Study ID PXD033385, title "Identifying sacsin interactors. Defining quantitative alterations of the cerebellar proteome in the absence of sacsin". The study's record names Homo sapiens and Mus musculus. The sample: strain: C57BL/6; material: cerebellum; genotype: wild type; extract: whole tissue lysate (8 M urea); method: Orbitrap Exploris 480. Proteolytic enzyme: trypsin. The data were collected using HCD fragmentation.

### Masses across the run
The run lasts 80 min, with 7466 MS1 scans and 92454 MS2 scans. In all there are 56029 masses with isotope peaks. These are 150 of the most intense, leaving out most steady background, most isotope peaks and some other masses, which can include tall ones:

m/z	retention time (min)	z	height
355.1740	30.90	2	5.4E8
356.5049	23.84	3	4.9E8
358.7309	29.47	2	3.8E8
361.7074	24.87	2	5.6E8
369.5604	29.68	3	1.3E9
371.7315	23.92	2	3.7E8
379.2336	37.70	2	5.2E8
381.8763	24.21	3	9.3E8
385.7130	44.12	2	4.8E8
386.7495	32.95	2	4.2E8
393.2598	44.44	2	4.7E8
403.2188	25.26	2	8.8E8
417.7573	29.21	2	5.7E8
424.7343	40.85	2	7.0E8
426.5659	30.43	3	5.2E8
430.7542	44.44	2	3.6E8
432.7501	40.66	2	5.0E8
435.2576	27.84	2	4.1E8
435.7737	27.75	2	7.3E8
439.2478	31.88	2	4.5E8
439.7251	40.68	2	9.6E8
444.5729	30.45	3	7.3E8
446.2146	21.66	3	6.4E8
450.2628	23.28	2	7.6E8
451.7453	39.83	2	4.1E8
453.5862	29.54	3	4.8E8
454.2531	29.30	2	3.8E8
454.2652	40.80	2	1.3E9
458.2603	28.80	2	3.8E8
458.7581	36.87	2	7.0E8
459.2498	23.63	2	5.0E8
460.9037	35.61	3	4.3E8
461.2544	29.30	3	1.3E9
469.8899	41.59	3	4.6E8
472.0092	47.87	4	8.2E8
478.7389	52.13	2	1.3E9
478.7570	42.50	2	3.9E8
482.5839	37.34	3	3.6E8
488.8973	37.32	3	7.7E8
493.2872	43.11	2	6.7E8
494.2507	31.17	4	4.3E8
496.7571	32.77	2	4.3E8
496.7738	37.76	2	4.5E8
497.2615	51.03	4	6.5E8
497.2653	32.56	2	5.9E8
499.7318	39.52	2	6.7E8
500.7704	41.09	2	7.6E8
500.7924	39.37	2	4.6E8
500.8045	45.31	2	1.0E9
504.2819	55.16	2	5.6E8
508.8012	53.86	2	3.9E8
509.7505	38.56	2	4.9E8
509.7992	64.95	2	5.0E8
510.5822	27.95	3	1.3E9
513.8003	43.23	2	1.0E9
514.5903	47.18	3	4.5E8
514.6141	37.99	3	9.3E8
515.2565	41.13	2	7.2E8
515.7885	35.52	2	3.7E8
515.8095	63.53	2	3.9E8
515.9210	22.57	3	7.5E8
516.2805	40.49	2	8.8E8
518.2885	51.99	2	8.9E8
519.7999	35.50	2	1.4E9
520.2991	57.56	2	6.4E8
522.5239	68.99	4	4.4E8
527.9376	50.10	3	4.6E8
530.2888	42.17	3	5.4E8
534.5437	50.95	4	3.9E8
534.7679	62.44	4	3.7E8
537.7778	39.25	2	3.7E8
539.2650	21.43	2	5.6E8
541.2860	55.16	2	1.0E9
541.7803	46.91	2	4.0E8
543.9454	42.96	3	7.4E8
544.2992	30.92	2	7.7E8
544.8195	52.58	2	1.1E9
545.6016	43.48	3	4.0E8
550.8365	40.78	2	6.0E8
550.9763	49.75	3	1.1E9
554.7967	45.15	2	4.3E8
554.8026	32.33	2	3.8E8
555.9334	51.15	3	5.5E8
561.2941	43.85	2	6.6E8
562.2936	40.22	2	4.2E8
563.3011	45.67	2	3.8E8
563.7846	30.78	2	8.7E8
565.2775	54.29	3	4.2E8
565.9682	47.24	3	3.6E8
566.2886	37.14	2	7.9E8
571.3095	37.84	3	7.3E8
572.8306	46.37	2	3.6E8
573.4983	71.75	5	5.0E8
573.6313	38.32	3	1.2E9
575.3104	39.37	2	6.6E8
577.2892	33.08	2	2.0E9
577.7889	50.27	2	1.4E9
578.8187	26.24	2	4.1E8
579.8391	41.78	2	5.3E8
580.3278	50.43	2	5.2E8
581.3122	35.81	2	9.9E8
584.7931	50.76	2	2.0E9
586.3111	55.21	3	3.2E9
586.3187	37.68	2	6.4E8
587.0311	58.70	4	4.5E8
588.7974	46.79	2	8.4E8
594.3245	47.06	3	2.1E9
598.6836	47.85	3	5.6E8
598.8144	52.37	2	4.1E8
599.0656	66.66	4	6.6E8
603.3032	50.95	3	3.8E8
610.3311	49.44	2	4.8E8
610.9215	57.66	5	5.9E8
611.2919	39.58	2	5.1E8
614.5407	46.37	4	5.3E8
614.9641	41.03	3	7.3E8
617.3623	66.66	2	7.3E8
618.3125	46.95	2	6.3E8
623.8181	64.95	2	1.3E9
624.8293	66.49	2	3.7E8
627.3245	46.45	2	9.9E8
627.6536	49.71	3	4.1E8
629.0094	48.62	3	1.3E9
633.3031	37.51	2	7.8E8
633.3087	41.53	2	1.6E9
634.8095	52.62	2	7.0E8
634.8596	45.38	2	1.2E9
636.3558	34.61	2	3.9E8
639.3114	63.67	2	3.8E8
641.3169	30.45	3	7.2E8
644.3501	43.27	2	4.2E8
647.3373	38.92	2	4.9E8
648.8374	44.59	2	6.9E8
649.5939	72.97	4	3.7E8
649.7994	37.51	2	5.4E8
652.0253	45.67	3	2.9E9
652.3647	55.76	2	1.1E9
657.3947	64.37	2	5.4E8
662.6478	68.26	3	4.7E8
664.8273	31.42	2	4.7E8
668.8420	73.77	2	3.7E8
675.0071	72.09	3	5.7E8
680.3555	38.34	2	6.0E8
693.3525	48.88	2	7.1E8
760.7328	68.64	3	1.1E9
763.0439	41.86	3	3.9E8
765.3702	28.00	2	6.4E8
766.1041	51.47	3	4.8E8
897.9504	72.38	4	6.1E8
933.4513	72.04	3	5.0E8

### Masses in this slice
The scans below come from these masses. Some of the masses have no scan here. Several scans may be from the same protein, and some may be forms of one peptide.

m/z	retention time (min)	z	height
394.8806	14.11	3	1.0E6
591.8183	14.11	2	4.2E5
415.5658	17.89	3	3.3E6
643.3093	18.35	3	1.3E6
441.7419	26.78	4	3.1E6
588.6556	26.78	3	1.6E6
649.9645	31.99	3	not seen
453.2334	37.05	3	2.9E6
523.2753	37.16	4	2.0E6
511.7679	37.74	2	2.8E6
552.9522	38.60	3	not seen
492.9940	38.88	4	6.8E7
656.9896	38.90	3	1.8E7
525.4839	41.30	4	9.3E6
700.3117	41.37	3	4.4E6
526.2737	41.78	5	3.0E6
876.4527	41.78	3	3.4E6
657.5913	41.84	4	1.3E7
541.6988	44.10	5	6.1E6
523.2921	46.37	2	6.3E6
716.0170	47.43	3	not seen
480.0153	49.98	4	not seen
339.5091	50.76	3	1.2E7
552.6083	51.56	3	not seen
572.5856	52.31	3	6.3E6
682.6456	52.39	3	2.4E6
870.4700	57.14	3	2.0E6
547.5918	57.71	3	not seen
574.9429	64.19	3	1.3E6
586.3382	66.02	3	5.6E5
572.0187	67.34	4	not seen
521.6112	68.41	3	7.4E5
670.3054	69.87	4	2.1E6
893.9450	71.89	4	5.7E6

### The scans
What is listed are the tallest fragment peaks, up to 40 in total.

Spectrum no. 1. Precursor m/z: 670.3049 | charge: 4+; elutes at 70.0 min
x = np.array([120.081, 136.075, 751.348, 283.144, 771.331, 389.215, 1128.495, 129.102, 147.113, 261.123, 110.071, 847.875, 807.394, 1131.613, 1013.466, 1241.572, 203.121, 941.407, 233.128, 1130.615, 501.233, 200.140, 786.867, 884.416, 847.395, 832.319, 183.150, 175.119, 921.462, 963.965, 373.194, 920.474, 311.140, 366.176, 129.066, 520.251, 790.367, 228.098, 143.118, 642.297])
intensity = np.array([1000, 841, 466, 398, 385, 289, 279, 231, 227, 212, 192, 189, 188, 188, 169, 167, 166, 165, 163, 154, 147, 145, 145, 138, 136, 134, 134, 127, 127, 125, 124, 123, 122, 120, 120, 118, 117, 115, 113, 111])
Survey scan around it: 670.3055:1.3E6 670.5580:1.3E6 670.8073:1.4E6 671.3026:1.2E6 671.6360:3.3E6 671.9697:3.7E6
Potential peptides:
  DHLFEESTFAPYIDELSDEQHR (confidence 90%)
Fragment matches: 110.071 imm(H); 120.081 imm(F); 136.075 imm(Y); 175.119 y1; 233.128 int(PY-CO); 261.123 int(PY); 366.176 b3; 501.233 y12(3+); 751.348 y12(2+); 771.331 b6; 786.867 y13(2+); 884.416 y7; 941.407 b8-H2O; 1013.466 y8; 1128.495 y9; 1241.572 y10

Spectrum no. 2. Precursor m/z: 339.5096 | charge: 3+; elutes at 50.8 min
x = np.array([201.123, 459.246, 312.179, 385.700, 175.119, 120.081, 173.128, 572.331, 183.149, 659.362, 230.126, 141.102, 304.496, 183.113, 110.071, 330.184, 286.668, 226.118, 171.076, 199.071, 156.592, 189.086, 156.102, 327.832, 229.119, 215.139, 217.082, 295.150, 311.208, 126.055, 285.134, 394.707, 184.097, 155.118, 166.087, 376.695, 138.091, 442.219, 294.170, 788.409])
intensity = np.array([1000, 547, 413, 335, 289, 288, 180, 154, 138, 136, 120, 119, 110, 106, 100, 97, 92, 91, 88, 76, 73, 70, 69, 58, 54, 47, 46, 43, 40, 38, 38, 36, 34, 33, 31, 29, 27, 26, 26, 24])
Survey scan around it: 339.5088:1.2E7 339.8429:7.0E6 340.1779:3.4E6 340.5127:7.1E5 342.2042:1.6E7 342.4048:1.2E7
Potential peptides:
  DLESLFHR (confidence 99%)
Fragment matches: 110.071 imm(H); 120.081 imm(F); 156.592 y2(2+); 175.119 y1; 189.086 int(ES-CO); 199.071 int(ES-H2O); 201.123 a2; 217.082 int(ES); 229.119 b2; 230.126 y3(2+); 285.134 int(FH); 286.668 y4(2+); 295.150 y2-NH3; 312.179 y2; 330.184 y5(2+); 385.700 y6-H2O(2+); 394.707 y6(2+); 442.219 y3-NH3; 459.246 y3; 572.331 y4; 659.362 y5; 788.409 y6

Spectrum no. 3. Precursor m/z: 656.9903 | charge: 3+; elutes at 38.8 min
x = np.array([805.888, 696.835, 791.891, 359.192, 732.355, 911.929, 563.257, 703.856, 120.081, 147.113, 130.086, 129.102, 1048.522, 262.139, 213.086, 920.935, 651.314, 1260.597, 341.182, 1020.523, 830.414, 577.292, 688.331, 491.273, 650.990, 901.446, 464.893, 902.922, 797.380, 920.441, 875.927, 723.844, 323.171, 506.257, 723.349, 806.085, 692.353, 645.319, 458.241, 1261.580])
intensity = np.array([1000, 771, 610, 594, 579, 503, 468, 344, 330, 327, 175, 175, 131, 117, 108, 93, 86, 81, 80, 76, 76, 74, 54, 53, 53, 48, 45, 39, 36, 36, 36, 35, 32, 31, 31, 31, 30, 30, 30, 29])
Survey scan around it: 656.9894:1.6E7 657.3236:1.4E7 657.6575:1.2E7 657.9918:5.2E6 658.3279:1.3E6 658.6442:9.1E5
Potential peptides:
  FGSRDPVRTNFDAFPDK (confidence 90%)
Fragment matches: 120.081 imm(F); 129.102 y1-H2O; 130.086 y1-NH3; 147.113 y1; 213.086 int(DP); 262.139 y2; 341.182 y3-H2O; 359.192 y3; 458.241 b8(2+); 506.257 y4; 563.257 b5; 577.292 y5; 650.990 precursor-H2O(3+); 651.314 precursor-NH3(3+); 696.835 b12(2+); 703.856 y12(2+); 723.349 b13-H2O(2+); 723.844 b13-NH3(2+); 732.355 b13(2+); 797.380 b14-NH3(2+); 805.888 b14(2+); 830.414 y14-H2O(2+); 902.922 b16-H2O(2+); 911.929 b16(2+)

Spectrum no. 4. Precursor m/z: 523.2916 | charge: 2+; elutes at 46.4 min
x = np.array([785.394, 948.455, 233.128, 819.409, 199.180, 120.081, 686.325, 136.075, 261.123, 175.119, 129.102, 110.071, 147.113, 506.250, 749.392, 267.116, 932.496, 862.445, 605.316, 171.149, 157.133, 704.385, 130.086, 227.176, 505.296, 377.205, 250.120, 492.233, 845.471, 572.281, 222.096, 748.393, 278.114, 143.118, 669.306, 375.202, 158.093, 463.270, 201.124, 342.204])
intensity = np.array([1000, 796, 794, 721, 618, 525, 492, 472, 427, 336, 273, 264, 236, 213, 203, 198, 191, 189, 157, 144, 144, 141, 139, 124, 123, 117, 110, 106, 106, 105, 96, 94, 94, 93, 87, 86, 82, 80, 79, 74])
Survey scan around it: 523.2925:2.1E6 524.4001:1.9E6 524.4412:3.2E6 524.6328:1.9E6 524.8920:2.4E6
Potential peptides:
  LLDVLDTEK (confidence 99%)
Fragment matches: 129.102 y1-H2O; 130.086 y1-NH3; 147.113 y1; 199.180 a2; 227.176 b2; 342.204 b3; 377.205 y3; 492.233 y4; 605.316 y5; 704.385 y6; 819.409 y7; 932.496 y8

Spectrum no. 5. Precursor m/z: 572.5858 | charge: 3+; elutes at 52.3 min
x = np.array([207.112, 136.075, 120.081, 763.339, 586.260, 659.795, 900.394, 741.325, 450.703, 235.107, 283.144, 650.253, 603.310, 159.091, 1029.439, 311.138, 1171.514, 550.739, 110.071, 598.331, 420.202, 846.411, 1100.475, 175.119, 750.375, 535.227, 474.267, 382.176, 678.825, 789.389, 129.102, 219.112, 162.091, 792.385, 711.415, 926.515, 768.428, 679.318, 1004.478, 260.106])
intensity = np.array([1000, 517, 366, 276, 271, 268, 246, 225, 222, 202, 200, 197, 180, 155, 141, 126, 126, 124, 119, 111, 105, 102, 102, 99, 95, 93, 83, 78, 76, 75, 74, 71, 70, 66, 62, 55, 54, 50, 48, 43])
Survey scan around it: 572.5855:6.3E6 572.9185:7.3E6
Potential peptides:
  SFYFAAEHLDDMNR (confidence 99%)
Fragment matches: 110.071 imm(H); 120.081 imm(F); 136.075 imm(Y); 175.119 y1; 207.112 a2; 219.112 int(FA); 235.107 b2; 283.144 int(FY-CO); 311.138 int(FY); 382.176 y6(2+); 420.202 y3; 450.703 y7(2+); 535.227 y4; 550.739 y9(2+); 586.260 y10(2+); 650.253 y5; 659.795 y11(2+); 741.325 y12(2+); 763.339 y6; 900.394 y7; 1029.439 y8; 1100.475 y9; 1171.514 y10
Further peaks fit a co-eluting peptide: QRLEALGTGWEELGR (3+), giving 474.267 y4; 598.331 b5; 603.310 y5; 711.415 b6; 789.389 y6; 846.411 y7; 1004.478 y9

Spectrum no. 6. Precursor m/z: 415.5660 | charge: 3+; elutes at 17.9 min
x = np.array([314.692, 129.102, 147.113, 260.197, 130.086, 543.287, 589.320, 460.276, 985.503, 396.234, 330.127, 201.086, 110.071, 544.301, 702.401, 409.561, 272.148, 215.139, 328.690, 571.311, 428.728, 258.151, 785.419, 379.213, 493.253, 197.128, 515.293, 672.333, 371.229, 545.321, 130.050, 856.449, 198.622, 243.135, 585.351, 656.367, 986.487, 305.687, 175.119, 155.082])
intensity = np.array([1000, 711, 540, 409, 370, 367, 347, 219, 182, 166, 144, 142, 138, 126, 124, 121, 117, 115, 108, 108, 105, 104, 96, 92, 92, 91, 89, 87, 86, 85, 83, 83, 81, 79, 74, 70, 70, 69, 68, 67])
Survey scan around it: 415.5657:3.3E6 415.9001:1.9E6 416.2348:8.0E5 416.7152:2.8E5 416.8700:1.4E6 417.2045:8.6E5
Potential peptides:
  RKEEIEAEIK (confidence 85%)
Fragment matches: 129.102 y1-H2O; 130.086 y1-NH3; 147.113 y1; 198.622 b3-H2O(2+); 201.086 int(EA); 215.139 int(EI-CO); 243.135 int(EI); 260.197 y2; 272.148 b4(2+); 328.690 b5(2+); 330.127 int(EAE); 371.229 y3-H2O; 396.234 b3-H2O; 409.561 precursor-H2O(3+); 428.728 b7(2+); 460.276 y4; 493.253 b8(2+); 515.293 a4; 543.287 b4; 571.311 y5-H2O; 589.320 y5; 656.367 b5; 702.401 y6; 785.419 b6; 856.449 b7; 985.503 b8

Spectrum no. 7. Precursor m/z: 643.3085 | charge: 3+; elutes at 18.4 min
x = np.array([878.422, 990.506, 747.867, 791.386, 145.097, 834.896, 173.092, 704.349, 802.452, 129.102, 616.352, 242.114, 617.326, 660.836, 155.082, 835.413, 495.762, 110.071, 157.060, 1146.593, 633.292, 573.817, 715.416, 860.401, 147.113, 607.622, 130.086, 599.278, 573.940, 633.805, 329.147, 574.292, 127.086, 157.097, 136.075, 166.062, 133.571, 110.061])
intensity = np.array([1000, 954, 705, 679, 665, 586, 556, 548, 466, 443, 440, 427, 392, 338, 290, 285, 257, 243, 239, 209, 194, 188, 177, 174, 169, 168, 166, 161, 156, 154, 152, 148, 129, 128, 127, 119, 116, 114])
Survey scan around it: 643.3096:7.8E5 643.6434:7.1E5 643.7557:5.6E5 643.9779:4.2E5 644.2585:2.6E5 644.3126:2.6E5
Potential peptides:
  ATSSSSSSSGVGMSVGQGR[Methyl]GK (confidence 85%)
Fragment matches: 129.102 y1-H2O; 130.086 y1-NH3; 145.097 a2; 147.113 y1; 155.082 b2-H2O; 157.097 int(GV); 173.092 b2; 242.114 b3-H2O; 329.147 b4-H2O; 495.762 y10(2+); 573.817 y12(2+); 616.352 y6; 617.326 y13(2+); 660.836 y14(2+); 704.349 y15(2+); 715.416 y7; 747.867 y16(2+); 791.386 y17(2+); 802.452 y8; 834.896 y18(2+); 878.422 y19(2+); 990.506 y10; 1146.593 y12

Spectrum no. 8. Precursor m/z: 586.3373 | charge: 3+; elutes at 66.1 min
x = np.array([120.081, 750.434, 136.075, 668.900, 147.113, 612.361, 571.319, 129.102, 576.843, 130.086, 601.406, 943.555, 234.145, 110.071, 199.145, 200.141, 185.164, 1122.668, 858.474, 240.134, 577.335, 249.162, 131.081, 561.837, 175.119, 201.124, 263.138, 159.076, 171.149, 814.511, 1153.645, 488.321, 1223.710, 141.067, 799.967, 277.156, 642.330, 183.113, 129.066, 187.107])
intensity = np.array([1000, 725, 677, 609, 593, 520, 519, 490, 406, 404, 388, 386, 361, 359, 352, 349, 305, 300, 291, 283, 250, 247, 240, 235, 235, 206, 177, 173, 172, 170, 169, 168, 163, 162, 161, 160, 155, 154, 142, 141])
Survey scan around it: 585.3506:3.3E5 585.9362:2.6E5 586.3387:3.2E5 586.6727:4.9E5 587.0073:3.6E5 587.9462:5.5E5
Potential peptides:
  GTVYLTPYRVIFLSK (confidence 99%)
Fragment matches: 120.081 imm(F); 129.102 y1-H2O; 130.086 y1-NH3; 131.081 a2; 136.075 imm(Y); 141.067 b2-H2O; 147.113 y1; 159.076 b2; 183.113 int(TV-H2O); 201.124 int(TV); 234.145 y2; 240.134 b3-H2O; 263.138 int(VY); 277.156 int(YL); 561.837 y9(2+); 612.361 y10(2+); 668.900 y11(2+); 750.434 y12(2+); 799.967 y13(2+); 1122.668 y9; 1223.710 y10

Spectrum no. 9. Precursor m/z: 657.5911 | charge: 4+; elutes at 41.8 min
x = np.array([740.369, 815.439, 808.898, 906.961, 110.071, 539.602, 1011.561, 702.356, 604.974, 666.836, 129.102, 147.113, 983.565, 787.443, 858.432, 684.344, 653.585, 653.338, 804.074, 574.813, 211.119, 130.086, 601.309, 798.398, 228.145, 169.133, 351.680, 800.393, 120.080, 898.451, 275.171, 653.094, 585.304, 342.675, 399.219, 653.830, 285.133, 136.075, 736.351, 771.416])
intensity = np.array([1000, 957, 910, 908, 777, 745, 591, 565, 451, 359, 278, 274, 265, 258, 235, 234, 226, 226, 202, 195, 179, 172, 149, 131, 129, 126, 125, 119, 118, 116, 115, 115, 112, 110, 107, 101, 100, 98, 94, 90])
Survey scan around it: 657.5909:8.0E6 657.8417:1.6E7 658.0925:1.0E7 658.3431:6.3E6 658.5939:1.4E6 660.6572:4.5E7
Potential peptides:
  ARPEFTLPVHFYGRVEHTSQGAK (confidence 99%)
Fragment matches: 110.071 imm(H); 120.080 imm(F); 129.102 y1-H2O; 130.086 y1-NH3; 136.075 imm(Y); 147.113 y1; 211.119 b2-NH3; 228.145 b2; 275.171 y3; 285.133 int(HF); 342.675 b6-H2O(2+); 351.680 b6(2+); 399.219 b7-H2O(2+); 539.602 y14(3+); 574.813 b10(2+); 585.304 y11(2+); 601.309 b5; 604.974 y16(3+); 653.094 precursor-H2O(4+); 653.338 precursor-NH3(4+); 653.585 precursor-NH3(4+) 13C; 653.830 precursor-NH3(4+) 13C2; 666.836 y12(2+); 684.344 b6-H2O; 702.356 b6; 740.369 y13(2+); 787.443 a7; 800.393 y14-NH3(2+); 804.074 b21(3+); 808.898 y14(2+); 815.439 b7; 858.432 y15(2+); 898.451 y16-NH3(2+); 906.961 y16(2+); 983.565 a9; 1011.561 b9

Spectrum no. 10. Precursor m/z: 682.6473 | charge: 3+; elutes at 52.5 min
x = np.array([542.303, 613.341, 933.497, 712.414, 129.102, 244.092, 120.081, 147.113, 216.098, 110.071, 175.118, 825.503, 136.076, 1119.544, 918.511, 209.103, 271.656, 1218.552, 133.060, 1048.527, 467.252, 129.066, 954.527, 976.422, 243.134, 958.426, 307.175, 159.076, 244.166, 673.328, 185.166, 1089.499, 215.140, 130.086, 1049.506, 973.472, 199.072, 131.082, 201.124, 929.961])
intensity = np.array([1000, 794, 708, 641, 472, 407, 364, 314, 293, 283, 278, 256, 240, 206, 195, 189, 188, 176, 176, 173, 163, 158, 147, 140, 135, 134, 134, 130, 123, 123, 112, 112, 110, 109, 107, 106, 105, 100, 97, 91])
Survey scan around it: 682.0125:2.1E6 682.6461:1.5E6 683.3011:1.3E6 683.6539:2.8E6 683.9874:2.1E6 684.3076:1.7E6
Potential peptides: not identified

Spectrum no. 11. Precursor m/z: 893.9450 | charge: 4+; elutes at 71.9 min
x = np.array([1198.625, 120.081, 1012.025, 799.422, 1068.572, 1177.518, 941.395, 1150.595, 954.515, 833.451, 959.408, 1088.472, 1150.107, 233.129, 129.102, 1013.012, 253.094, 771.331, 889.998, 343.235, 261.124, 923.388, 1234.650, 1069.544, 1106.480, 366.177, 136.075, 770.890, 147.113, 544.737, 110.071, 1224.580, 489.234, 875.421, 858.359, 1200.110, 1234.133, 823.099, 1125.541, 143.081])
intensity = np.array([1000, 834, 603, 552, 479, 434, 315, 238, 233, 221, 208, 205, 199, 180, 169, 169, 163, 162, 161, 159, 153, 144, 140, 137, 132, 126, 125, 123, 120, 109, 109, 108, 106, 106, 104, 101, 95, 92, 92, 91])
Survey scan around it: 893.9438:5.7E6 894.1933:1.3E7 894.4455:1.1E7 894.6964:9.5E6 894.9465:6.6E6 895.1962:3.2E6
Against scan 1, the neutral mass is about 894.56 Da heavier. Shared peaks include scan 1's b3 and b6. Shifted by that mass, divided by the ion's charge: that scan's y12(2+) to 1198.625 (y21(2+) here), y12(3+) to 799.422 (y21(3+) here), y13(2+) to 1234.133 (y22(2+) here).
Potential peptides:
  DHLFEESTFAPYIDELSDEQHRVSLVTAPVK (confidence 99%)
Fragment matches: 110.071 imm(H); 120.081 imm(F); 129.102 y1-H2O; 136.075 imm(Y); 147.113 y1; 233.129 int(PY-CO); 253.094 b2; 261.124 int(PY); 343.235 y3; 366.177 b3; 489.234 int(PYID); 544.737 b9-H2O(2+); 771.331 b6; 799.422 y21(3+); 823.099 y22(3+); 833.451 y15(2+); 858.359 b7; 889.998 y16(2+); 941.395 b8-H2O; 954.515 y17(2+); 959.408 b8; 1012.025 y18(2+); 1068.572 y19(2+); 1088.472 b9-H2O; 1106.480 b9; 1150.107 y20(2+); 1177.518 b10; 1198.625 y21(2+); 1234.133 y22(2+)

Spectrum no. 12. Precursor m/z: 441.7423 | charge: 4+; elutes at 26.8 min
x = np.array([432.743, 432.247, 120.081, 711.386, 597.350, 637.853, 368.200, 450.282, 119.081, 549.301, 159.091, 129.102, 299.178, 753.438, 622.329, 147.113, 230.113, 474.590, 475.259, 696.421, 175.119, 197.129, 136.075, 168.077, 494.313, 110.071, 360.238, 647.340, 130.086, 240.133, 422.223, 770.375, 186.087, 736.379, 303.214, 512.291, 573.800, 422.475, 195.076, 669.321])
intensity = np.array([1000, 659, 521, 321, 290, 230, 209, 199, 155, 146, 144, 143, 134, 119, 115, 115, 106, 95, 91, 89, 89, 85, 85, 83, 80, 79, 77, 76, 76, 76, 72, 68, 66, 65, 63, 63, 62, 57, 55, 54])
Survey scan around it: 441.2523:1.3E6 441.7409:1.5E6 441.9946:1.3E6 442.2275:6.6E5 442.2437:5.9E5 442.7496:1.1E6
Potential peptides:
  TQIFGDRKPVFDGRK (confidence 99%)
Fragment matches: 120.081 imm(F); 129.102 y1-H2O; 130.086 y1-NH3; 147.113 y1; 159.091 y4(3+); 230.113 b2; 303.214 y2; 360.238 y3; 474.590 y12(3+); 475.259 y4; 512.291 y13(3+); 622.329 y5; 637.853 y11(2+); 711.386 y12(2+)

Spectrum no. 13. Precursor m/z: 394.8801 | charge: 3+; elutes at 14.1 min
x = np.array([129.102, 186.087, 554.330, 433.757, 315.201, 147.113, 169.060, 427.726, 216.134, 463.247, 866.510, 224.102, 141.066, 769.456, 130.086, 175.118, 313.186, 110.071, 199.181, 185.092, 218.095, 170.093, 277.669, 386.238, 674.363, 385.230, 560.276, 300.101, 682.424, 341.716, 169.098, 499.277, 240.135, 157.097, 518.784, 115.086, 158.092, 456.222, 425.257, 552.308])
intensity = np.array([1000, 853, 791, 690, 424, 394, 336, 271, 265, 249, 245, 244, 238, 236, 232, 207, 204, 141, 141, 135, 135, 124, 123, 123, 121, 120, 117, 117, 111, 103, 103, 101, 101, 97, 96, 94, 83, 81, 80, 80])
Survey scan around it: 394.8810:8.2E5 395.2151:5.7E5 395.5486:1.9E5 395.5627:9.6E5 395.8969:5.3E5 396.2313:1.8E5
Potential peptides:
  ANMPSKPAAPAK (confidence 99%)
Fragment matches: 129.102 y1-H2O; 130.086 y1-NH3; 147.113 y1; 157.097 int(PS-CO); 158.092 a2; 169.060 b2-NH3; 169.098 int(PA); 185.092 int(PS); 186.087 b2; 216.134 int(SK); 240.135 int(PAA); 277.669 y6(2+); 300.101 b3-NH3; 313.186 int(PSK); 315.201 y3; 341.716 y7(2+); 385.230 y8(2+); 386.238 y4; 433.757 y9(2+); 499.277 y10(2+); 554.330 y6; 682.424 y7; 769.456 y8; 866.510 y9

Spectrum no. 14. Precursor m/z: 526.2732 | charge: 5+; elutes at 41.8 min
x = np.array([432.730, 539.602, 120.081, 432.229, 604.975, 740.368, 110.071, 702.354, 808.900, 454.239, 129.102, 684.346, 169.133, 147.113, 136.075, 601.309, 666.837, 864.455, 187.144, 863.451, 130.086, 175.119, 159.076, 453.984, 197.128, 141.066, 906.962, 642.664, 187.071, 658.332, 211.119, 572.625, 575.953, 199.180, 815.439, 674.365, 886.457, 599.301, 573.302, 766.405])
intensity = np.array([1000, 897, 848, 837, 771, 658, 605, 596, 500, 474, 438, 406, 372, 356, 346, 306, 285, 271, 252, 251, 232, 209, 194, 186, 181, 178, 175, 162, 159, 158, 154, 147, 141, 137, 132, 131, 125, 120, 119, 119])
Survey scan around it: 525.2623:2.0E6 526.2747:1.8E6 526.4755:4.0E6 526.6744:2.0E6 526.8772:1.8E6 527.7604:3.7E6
Same neutral mass as scan 9, in a different charge state and at about the same time. Shared peaks include scan 9's b7, y1, y12(2+), y13(2+), y14(2+), y14(3+), y16(2+) and y16(3+).
Potential peptides:
  ARPEFTLPVHFYGRVEHTSQGAK (confidence 90%)
Fragment matches: 110.071 imm(H); 120.081 imm(F); 129.102 y1-H2O; 130.086 y1-NH3; 136.075 imm(Y); 147.113 y1; 169.133 int(PV-CO); 197.128 int(PV); 211.119 b2-NH3; 454.239 b4; 539.602 y14(3+); 572.625 y15(3+); 573.302 y6-H2O; 601.309 b5; 604.975 y16(3+); 642.664 y17(3+); 666.837 y12(2+); 674.365 a6; 684.346 b6-H2O; 702.354 b6; 740.368 y13(2+); 808.900 y14(2+); 815.439 b7; 906.962 y16(2+)

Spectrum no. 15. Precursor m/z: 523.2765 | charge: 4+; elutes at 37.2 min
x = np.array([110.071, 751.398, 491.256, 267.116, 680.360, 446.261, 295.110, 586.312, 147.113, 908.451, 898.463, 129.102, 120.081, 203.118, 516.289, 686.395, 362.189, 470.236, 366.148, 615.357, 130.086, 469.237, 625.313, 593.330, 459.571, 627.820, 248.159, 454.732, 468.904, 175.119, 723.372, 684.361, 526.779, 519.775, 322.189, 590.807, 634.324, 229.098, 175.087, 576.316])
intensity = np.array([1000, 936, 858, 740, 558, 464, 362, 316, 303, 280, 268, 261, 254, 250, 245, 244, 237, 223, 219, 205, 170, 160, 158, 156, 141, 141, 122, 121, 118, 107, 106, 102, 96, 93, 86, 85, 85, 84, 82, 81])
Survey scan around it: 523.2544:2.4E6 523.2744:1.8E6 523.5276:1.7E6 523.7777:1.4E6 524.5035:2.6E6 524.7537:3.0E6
Potential peptides:
  RINMAHLCIAGSHAVNGVAR (confidence 99%)
Fragment matches: 110.071 imm(H); 175.119 y1; 322.189 int(AHL); 362.189 b6(2+); 468.904 b13(3+); 469.237 b13(3+) 13C; 470.236 b8(2+); 516.289 y5; 519.775 y11(2+); 526.779 b9(2+); 576.316 y12(2+); 586.312 b5; 590.807 b11(2+); 615.357 y6; 625.313 b12-H2O(2+); 627.820 y13(2+); 634.324 b12(2+); 684.361 y14(2+); 686.395 y7; 723.372 b6

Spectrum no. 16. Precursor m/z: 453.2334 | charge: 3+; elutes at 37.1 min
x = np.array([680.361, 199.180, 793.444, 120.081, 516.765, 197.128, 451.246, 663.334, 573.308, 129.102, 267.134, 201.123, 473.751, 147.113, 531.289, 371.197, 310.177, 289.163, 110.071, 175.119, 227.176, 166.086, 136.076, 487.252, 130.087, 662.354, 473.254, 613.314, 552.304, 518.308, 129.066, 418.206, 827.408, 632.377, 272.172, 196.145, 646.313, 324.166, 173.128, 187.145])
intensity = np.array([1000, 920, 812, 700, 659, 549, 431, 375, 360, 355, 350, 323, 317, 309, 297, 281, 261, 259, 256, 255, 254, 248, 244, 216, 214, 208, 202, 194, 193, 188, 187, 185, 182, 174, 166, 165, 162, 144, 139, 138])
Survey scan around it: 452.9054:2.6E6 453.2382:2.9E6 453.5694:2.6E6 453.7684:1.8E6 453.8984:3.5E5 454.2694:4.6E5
Potential peptides:
  [Glu->pyro-Glu]-ETLMRVDLENR (confidence 55%)
Fragment matches: 175.119 y1; 289.163 y2; 418.206 y3; 451.246 y7(2+); 516.765 y8(2+); 531.289 y4; 573.308 y9(2+); 613.314 b5; 646.313 y5; 827.408 b7

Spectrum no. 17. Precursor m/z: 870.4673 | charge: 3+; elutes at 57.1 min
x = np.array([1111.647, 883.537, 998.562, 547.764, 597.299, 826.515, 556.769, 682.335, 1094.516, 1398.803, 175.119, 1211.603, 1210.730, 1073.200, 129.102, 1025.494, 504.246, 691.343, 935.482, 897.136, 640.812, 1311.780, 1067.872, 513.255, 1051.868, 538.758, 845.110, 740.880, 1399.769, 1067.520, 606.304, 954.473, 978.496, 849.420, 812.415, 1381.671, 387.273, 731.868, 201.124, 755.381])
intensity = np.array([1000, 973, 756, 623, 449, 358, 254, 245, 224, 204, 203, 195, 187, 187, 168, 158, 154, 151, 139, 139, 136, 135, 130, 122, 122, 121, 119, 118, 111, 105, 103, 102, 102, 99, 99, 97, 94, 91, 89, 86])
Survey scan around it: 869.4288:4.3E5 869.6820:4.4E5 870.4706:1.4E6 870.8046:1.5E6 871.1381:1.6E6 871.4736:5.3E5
Potential peptides:
  EQARSPPTSASVSTVIDGPTQILVR (confidence 99%)
Fragment matches: 175.119 y1; 201.124 int(TV); 387.273 y3; 504.246 b10-H2O(2+); 513.255 b10(2+); 547.764 b11-H2O(2+); 556.769 b11(2+); 597.299 b12-H2O(2+); 606.304 b12(2+); 640.812 b13-H2O(2+); 691.343 b14-H2O(2+); 740.880 b15-H2O(2+); 826.515 y7; 849.420 b8-H2O; 883.537 y8; 954.473 b9; 998.562 y9; 1025.494 b10; 1094.516 b11-H2O; 1111.647 y10; 1210.730 y11; 1211.603 b12; 1311.780 y12; 1381.671 b14-H2O; 1398.803 y13

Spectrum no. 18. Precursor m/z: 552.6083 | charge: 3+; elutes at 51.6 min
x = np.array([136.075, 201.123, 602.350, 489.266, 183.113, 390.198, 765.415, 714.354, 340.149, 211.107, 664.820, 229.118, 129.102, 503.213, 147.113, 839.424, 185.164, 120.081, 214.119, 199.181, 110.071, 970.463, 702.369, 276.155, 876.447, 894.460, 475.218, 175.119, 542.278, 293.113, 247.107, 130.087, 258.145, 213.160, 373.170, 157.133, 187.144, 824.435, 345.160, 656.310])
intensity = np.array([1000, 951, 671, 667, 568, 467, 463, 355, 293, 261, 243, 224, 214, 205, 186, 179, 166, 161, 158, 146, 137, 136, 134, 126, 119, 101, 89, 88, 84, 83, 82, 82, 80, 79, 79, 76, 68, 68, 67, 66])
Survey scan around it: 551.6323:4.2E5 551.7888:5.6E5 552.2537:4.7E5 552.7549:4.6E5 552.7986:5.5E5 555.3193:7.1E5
Potential peptides:
  DIVNMLMHHDRFK (confidence 99%)
Fragment matches: 110.071 imm(H); 120.081 imm(F); 129.102 y1-H2O; 130.087 y1-NH3; 147.113 y1; 201.123 a2; 211.107 b2-H2O; 229.118 b2; 345.160 int(VNM); 542.278 y8(2+); 656.310 y10-NH3(2+); 664.820 y10(2+); 702.369 y5; 714.354 y11(2+); 839.424 y6; 970.463 y7

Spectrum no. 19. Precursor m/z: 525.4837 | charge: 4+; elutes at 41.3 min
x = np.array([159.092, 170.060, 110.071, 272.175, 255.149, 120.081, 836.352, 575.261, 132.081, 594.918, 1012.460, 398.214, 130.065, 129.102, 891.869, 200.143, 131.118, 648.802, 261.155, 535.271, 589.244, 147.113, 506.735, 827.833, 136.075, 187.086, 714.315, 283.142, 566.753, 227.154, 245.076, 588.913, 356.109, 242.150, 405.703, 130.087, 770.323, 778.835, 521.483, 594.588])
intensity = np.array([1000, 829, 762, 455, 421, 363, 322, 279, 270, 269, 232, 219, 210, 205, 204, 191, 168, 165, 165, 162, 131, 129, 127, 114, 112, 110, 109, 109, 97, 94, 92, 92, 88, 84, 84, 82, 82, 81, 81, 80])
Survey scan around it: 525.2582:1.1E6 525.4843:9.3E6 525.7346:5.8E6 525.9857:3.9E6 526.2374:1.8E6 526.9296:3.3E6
Potential peptides:
  WLQDEMFHSDFQHHNK (confidence 99%)
Fragment matches: 110.071 imm(H); 120.081 imm(F); 129.102 y1-H2O; 130.087 y1-NH3; 147.113 y1; 159.092 imm(W); 242.150 int(LQ); 245.076 int(DE); 261.155 y2; 272.175 a2; 398.214 y3; 405.703 y6(2+); 506.735 y8(2+); 535.271 y4; 566.753 y9-NH3(2+); 575.261 y9(2+); 648.802 y10(2+); 714.315 y11(2+); 770.323 y12-NH3(2+); 778.835 y12(2+); 827.833 y13-NH3(2+); 836.352 y13(2+); 891.869 y14-NH3(2+); 1012.460 y8

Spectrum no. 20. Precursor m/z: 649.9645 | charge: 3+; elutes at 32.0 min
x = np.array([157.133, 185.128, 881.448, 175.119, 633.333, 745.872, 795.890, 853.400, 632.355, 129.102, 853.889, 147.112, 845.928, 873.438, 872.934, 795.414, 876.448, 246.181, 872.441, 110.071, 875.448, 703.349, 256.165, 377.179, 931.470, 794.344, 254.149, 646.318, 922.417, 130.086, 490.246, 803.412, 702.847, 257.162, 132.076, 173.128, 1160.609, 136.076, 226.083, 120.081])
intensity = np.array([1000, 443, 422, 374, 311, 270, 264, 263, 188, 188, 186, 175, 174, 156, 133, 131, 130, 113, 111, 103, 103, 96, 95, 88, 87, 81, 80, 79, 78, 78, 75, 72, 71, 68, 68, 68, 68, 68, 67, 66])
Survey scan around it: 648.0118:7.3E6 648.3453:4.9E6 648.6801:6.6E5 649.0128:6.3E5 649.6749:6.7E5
Potential peptides:
  NQDGEINRNIMEETER (confidence 90%)
Fragment matches: 175.119 y1; 226.083 b2-NH3; 646.318 y10(2+); 702.847 y11(2+); 703.349 y11(2+) 13C; 794.344 y6; 795.890 y13(2+); 853.400 y14(2+)

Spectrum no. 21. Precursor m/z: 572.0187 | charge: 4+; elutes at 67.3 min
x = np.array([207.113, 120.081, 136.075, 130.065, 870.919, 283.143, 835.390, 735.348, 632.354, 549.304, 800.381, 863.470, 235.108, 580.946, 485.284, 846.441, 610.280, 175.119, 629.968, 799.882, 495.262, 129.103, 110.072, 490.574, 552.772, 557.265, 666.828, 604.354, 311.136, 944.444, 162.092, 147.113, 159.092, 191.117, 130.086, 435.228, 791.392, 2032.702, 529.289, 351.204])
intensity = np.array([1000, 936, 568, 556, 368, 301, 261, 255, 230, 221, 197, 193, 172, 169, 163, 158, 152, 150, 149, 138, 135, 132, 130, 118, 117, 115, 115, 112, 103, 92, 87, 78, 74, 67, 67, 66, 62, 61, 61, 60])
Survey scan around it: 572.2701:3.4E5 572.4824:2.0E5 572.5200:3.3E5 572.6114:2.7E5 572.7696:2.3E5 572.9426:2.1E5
Against scan 5, this peptide measures about 569.31 Da heavier. Shared peaks include scan 5's b2 and y1. Moved by the same mass, divided by the ion's charge: scan 5's y6(2+) to 666.828 (y10(2+) here), y7(2+) to 735.348 (y11(2+) here), y9(2+) to 835.390 (y13(2+) here), y10(2+) to 870.919 (y14(2+) here), y11(2+) to 944.444 (y15(2+) here).
Potential peptides:
  SFYFAAEHLDDMNRWLNR (confidence 99%)
Fragment matches: 110.072 imm(H); 120.081 imm(F); 136.075 imm(Y); 159.092 imm(W); 175.119 y1; 207.113 a2; 235.108 b2; 283.143 int(FY-CO); 311.136 int(FY); 490.574 y11(3+); 495.262 y7(2+); 552.772 y8(2+); 557.265 y13(3+); 580.946 y14(3+); 610.280 y9(2+); 629.968 y15(3+); 666.828 y10(2+); 735.348 y11(2+); 799.882 y12(2+); 800.381 y12(2+) 13C; 835.390 y13(2+); 870.919 y14(2+); 944.444 y15(2+)

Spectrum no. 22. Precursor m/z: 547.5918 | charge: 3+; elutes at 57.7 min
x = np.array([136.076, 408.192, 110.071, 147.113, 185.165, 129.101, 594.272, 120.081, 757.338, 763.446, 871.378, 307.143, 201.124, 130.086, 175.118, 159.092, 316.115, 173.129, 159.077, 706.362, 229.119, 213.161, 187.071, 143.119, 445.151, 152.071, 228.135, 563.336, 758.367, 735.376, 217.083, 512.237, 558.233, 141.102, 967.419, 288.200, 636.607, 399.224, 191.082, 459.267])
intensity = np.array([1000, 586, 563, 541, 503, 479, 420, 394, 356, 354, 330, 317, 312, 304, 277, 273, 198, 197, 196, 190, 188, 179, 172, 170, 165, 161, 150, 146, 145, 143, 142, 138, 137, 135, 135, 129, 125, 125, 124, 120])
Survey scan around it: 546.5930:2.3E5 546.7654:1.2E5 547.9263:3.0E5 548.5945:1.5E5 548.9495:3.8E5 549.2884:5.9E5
Potential peptides:
  LVDAEELNYWTC[Carbamidomethyl]K (confidence 99%)
Fragment matches: 129.101 y1-H2O; 130.086 y1-NH3; 136.076 imm(Y); 147.113 y1; 159.077 int(DA-CO); 159.092 imm(W); 185.165 a2; 187.071 int(DA); 213.161 b2; 228.135 int(LN); 307.143 y2; 316.115 int(DAE); 399.224 b4; 408.192 y3; 594.272 y4; 757.338 y5; 871.378 y6

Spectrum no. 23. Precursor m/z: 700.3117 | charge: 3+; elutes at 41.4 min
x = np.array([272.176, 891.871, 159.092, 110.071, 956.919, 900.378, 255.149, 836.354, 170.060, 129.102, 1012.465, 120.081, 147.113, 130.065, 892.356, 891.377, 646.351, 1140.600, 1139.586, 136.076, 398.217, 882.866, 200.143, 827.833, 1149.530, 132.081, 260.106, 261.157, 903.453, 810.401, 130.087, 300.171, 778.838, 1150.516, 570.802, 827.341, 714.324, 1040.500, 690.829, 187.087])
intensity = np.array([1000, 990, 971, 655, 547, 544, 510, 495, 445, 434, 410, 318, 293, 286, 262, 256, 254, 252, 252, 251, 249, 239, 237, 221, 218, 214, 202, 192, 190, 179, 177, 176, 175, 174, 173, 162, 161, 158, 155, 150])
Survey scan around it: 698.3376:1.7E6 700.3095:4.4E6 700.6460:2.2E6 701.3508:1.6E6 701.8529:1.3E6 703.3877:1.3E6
Same neutral mass as scan 19, at another charge and at about the same time. The peaks in common include that scan's y1, y2, y3, y8, y11(2+), y12(2+) and y13(2+).
Potential peptides:
  WLQDEMFHSDFQHHNK (confidence 99%)
Fragment matches: 110.071 imm(H); 120.081 imm(F); 129.102 y1-H2O; 130.087 y1-NH3; 147.113 y1; 159.092 imm(W); 261.157 y2; 272.176 a2; 300.171 b2; 398.217 y3; 714.324 y11(2+); 778.838 y12(2+); 810.401 y6; 827.341 y13-H2O(2+); 827.833 y13-NH3(2+); 836.354 y13(2+); 891.377 y14-H2O(2+); 891.871 y14-NH3(2+); 900.378 y14(2+); 956.919 y15(2+); 1012.465 y8; 1149.530 y9

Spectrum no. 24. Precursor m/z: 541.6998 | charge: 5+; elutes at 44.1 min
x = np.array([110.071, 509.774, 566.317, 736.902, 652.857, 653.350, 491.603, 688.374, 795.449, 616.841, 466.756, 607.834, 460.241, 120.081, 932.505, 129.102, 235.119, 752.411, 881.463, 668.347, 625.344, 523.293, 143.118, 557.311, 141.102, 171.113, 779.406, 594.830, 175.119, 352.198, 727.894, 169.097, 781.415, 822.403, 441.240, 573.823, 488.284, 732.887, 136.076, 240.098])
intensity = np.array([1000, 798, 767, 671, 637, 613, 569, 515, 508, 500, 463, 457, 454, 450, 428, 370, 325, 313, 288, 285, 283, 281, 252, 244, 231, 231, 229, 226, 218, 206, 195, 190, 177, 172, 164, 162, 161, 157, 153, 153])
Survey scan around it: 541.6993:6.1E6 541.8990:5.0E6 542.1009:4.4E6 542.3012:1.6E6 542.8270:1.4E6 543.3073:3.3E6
Potential peptides:
  HPAQLRTDVLTPAGTTIHGLHALER (confidence 99%)
Fragment matches: 110.071 imm(H); 141.102 int(PA-CO); 143.118 int(GL-CO); 169.097 int(PA); 171.113 int(GL); 175.119 y1; 235.119 b2; 352.198 int(TIH); 460.241 b8(2+); 466.756 y8(2+); 488.284 y4; 491.603 y14(3+); 509.774 b9(2+); 557.311 b10-H2O(2+); 566.317 b10(2+); 573.823 y10(2+); 607.834 b11-H2O(2+); 616.841 b11(2+); 625.344 y5; 652.857 y12(2+); 688.374 y13(2+); 727.894 y14-H2O(2+); 736.902 y14(2+); 795.449 y7; 932.505 y8

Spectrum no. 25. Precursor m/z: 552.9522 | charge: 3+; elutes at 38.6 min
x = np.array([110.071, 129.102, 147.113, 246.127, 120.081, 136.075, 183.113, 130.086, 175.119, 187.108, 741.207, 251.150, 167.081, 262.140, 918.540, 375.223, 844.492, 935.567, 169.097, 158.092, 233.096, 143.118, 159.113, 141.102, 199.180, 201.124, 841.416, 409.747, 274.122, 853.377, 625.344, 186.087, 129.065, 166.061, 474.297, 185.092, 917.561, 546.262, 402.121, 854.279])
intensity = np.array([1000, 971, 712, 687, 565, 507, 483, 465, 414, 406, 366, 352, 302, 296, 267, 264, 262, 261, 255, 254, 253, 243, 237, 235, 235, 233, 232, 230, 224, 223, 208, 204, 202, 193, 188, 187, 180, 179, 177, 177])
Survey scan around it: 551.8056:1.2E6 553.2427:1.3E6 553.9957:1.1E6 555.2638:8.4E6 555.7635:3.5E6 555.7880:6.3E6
Potential peptides:
  [Gln->pyro-Glu]-QVEEALHQLHARDK (confidence 60%)
Fragment matches: 110.071 imm(H); 129.102 y1-H2O; 130.086 y1-NH3; 147.113 y1; 183.113 a2; 262.140 y2

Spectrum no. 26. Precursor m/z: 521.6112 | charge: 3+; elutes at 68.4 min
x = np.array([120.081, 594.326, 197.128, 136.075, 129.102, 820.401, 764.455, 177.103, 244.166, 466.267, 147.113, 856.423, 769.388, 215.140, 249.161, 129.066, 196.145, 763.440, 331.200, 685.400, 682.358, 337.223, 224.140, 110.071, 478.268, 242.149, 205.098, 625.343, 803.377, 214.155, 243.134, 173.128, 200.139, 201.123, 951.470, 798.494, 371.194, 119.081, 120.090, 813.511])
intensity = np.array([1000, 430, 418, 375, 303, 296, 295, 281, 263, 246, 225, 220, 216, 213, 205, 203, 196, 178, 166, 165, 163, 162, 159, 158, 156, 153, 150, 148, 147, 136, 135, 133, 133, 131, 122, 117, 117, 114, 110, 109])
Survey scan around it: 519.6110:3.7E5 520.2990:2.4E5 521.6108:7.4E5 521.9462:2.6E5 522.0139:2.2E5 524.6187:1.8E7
Potential peptides:
  QIIE[Dehydrated]QLSSGFFSPK (confidence 70%)
  QIIEQLS[Dehydrated]SGFFSPK (confidence 10%)
The site of the modification is ambiguous.
Fragment matches, assuming the first: 120.081 imm(F); 129.102 y1-H2O; 147.113 y1; 173.128 int(LS-CO); 177.103 int(GF-CO); 201.123 int(LS); 205.098 int(GF); 214.155 a2; 224.140 b2-H2O; 242.149 b2; 244.166 y2; 331.200 y3; 337.223 b3-H2O; 466.267 b4; 478.268 y4; 594.326 b5; 682.358 y6; 769.388 y7; 856.423 y8

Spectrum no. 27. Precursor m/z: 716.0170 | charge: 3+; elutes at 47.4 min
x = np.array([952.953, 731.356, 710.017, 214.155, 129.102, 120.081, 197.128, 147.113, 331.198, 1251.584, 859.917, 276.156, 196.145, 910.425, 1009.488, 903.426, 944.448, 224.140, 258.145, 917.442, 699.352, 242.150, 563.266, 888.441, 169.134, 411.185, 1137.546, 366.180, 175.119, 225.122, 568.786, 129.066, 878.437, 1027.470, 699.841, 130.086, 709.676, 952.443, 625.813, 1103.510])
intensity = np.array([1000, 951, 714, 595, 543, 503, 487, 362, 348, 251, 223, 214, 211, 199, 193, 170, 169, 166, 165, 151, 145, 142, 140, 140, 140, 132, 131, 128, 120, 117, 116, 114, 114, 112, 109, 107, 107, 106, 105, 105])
Potential peptides:
  QIADVERDVQNFPAATDEK (confidence 99%)
Fragment matches: 120.081 imm(F); 129.102 y1-H2O; 130.086 y1-NH3; 147.113 y1; 214.155 a2; 224.140 b2-H2O; 225.122 b2-NH3; 242.150 b2; 258.145 y2-H2O; 276.156 y2; 366.180 y7(2+); 411.185 b4-NH3; 563.266 y5; 568.786 b10-H2O(2+); 625.813 b11-H2O(2+); 699.352 b12-H2O(2+); 699.841 b12-NH3(2+); 710.017 precursor-H2O(3+); 731.356 y7; 859.917 y15(2+); 878.437 y8; 910.425 b8-NH3; 917.442 y16(2+); 944.448 y17-NH3(2+); 952.953 y17(2+); 1009.488 y18(2+); 1103.510 y10-NH3; 1137.546 b10-NH3; 1251.584 b11-NH3

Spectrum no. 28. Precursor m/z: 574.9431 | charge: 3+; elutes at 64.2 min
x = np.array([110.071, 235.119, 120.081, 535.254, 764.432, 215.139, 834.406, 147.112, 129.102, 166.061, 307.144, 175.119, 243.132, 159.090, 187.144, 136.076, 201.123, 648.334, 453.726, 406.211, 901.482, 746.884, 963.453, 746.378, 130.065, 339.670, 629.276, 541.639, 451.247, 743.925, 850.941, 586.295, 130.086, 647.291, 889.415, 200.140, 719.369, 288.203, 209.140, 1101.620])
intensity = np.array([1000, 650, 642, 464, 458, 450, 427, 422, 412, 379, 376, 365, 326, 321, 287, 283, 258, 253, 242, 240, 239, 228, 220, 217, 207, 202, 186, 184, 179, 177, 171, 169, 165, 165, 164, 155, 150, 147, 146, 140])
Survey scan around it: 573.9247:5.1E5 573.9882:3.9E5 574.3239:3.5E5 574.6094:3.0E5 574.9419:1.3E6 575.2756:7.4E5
Potential peptides:
  TSDETLLEDAIEVC[Carbamidomethyl]K (confidence 99%)
Fragment matches: 129.102 y1-H2O; 130.086 y1-NH3; 147.112 y1; 307.144 y2; 406.211 y3; 535.254 y4; 586.295 y10-H2O(2+); 629.276 b6-H2O; 647.291 b6; 648.334 y5; 719.369 y6; 834.406 y7; 889.415 b8; 963.453 y8

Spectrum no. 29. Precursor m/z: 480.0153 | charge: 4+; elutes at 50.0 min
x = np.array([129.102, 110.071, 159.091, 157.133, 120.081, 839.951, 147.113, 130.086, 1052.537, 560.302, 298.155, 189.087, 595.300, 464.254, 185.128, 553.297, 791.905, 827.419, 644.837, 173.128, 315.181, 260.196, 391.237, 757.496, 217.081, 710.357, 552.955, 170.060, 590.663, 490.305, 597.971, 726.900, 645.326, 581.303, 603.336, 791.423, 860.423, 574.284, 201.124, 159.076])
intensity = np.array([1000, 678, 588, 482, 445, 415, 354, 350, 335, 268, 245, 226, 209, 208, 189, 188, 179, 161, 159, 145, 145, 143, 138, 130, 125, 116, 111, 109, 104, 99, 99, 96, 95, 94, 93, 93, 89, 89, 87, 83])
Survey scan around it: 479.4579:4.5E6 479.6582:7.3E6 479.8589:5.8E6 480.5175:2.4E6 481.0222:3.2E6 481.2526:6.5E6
Potential peptides:
  FLNRVAAAFPGDVDRLR (confidence 60%)
  M[Oxidation]RILPDQFSPLNEVLK at M+1 (confidence 5%)
Another sequence also explains some of the peaks.
Fragment matches, assuming the first: 120.081 imm(F); 464.254 y8(2+); 590.663 y16(3+)

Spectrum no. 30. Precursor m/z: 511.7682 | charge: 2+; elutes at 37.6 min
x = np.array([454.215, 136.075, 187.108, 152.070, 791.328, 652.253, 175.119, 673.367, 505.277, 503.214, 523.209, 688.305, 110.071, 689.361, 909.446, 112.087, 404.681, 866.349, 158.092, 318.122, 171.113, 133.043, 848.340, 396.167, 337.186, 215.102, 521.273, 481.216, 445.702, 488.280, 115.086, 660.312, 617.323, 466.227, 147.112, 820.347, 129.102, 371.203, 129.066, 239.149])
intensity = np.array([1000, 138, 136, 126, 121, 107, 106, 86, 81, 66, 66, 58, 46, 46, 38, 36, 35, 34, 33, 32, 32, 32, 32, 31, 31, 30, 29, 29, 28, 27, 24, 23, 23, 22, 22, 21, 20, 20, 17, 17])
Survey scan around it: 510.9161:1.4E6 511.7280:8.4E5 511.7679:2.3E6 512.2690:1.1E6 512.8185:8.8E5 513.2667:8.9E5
Potential peptides: no confident match

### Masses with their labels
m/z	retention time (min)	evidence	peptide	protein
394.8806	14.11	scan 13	ANMPSKPAAPAK	Ckap5
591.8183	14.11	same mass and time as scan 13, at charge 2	ANMPSKPAAPAK	Ckap5
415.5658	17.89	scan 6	RKEEIEAEIK	-
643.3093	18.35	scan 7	ATSSSSSSSGVGMSVGQGR[Methyl]GK	Lmnb2
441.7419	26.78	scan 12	TQIFGDRKPVFDGRK	Ago2
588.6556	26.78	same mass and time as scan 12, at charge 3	TQIFGDRKPVFDGRK	Ago2
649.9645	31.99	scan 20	NQDGEINRNIMEETER	Rnf214
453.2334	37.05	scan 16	[Glu->pyro-Glu]-ETLMRVDLENR (uncertain)	Lmnb2, if the peptide is right
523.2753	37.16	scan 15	RINMAHLCIAGSHAVNGVAR	Pygm
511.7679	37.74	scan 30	unassigned	-
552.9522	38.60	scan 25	[Gln->pyro-Glu]-QVEEALHQLHARDK (uncertain)	PSMD9, if the peptide is right
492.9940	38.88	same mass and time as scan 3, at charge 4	FGSRDPVRTNFDAFPDK	Pygm
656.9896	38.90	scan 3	FGSRDPVRTNFDAFPDK	Pygm
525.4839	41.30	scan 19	WLQDEMFHSDFQHHNK	Ckap5
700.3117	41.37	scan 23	WLQDEMFHSDFQHHNK	Ckap5
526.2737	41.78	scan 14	ARPEFTLPVHFYGRVEHTSQGAK	Pygm
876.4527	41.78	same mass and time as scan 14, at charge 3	ARPEFTLPVHFYGRVEHTSQGAK	Pygm
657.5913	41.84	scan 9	ARPEFTLPVHFYGRVEHTSQGAK	Pygm
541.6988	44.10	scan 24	HPAQLRTDVLTPAGTTIHGLHALER	Pycr3
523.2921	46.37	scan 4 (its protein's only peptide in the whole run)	LLDVLDTEK	Ccdc91 (rests on one peptide)
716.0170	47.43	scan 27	QIADVERDVQNFPAATDEK	Diaph1
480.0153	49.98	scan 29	FLNRVAAAFPGDVDRLR (uncertain)	Pygm, if the peptide is right
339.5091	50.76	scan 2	DLESLFHR	Lmnb2
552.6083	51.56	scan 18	DIVNMLMHHDRFK	Pygm (or a close relative)
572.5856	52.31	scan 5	SFYFAAEHLDDMNR	Cnksr2
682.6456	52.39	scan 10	unassigned	-
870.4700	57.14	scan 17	EQARSPPTSASVSTVIDGPTQILVR	Tnr
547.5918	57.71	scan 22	LVDAEELNYWTC[Carbamidomethyl]K	Acsl6
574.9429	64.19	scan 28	TSDETLLEDAIEVC[Carbamidomethyl]K	Uchl3
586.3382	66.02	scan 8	GTVYLTPYRVIFLSK	Wbp2
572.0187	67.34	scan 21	SFYFAAEHLDDMNRWLNR	Cnksr2
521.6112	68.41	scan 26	QIIE[Dehydrated]QLSSGFFSPK (site uncertain)	Pygm
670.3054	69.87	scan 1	DHLFEESTFAPYIDELSDEQHR	Rtn1
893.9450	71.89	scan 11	DHLFEESTFAPYIDELSDEQHRVSLVTAPVK	Rtn1

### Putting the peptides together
- Scans 1 and 11: 2 peptides of Reticulon-1 (Rtn1, Q8K0T0). These scans cover residues 252-282 of its 780 residues.
- Scans 2 and 7: 2 peptides of Lamin-B2 (Lmnb2, P21619). These scans cover residues 129-136 and 395-415 of its 596 residues. Scan 16 may belong here too.
- Scans 3, 9, 14, 15, 18 and 26: 5 peptides of Glycogen phosphorylase, muscle form (Pygm, Q9WUB3). These scans cover residues 193-215, 317-333, 439-458, 741-754 and 761-773 of its 842 residues. 1 of the peptides could also come from a close relative. Scan 29 may belong here too.
- Scans 5 and 21: 2 peptides of Connector enhancer of kinase suppressor of ras 2 (Cnksr2, Q80YA9). These scans cover residues 646-663 of its 1032 residues.
- Scans 13, 19 and 23: 2 peptides of Cytoskeleton-associated protein 5 (Ckap5, A2AGT5). These scans cover residues 1078-1089 and 1207-1222 of its 2032 residues.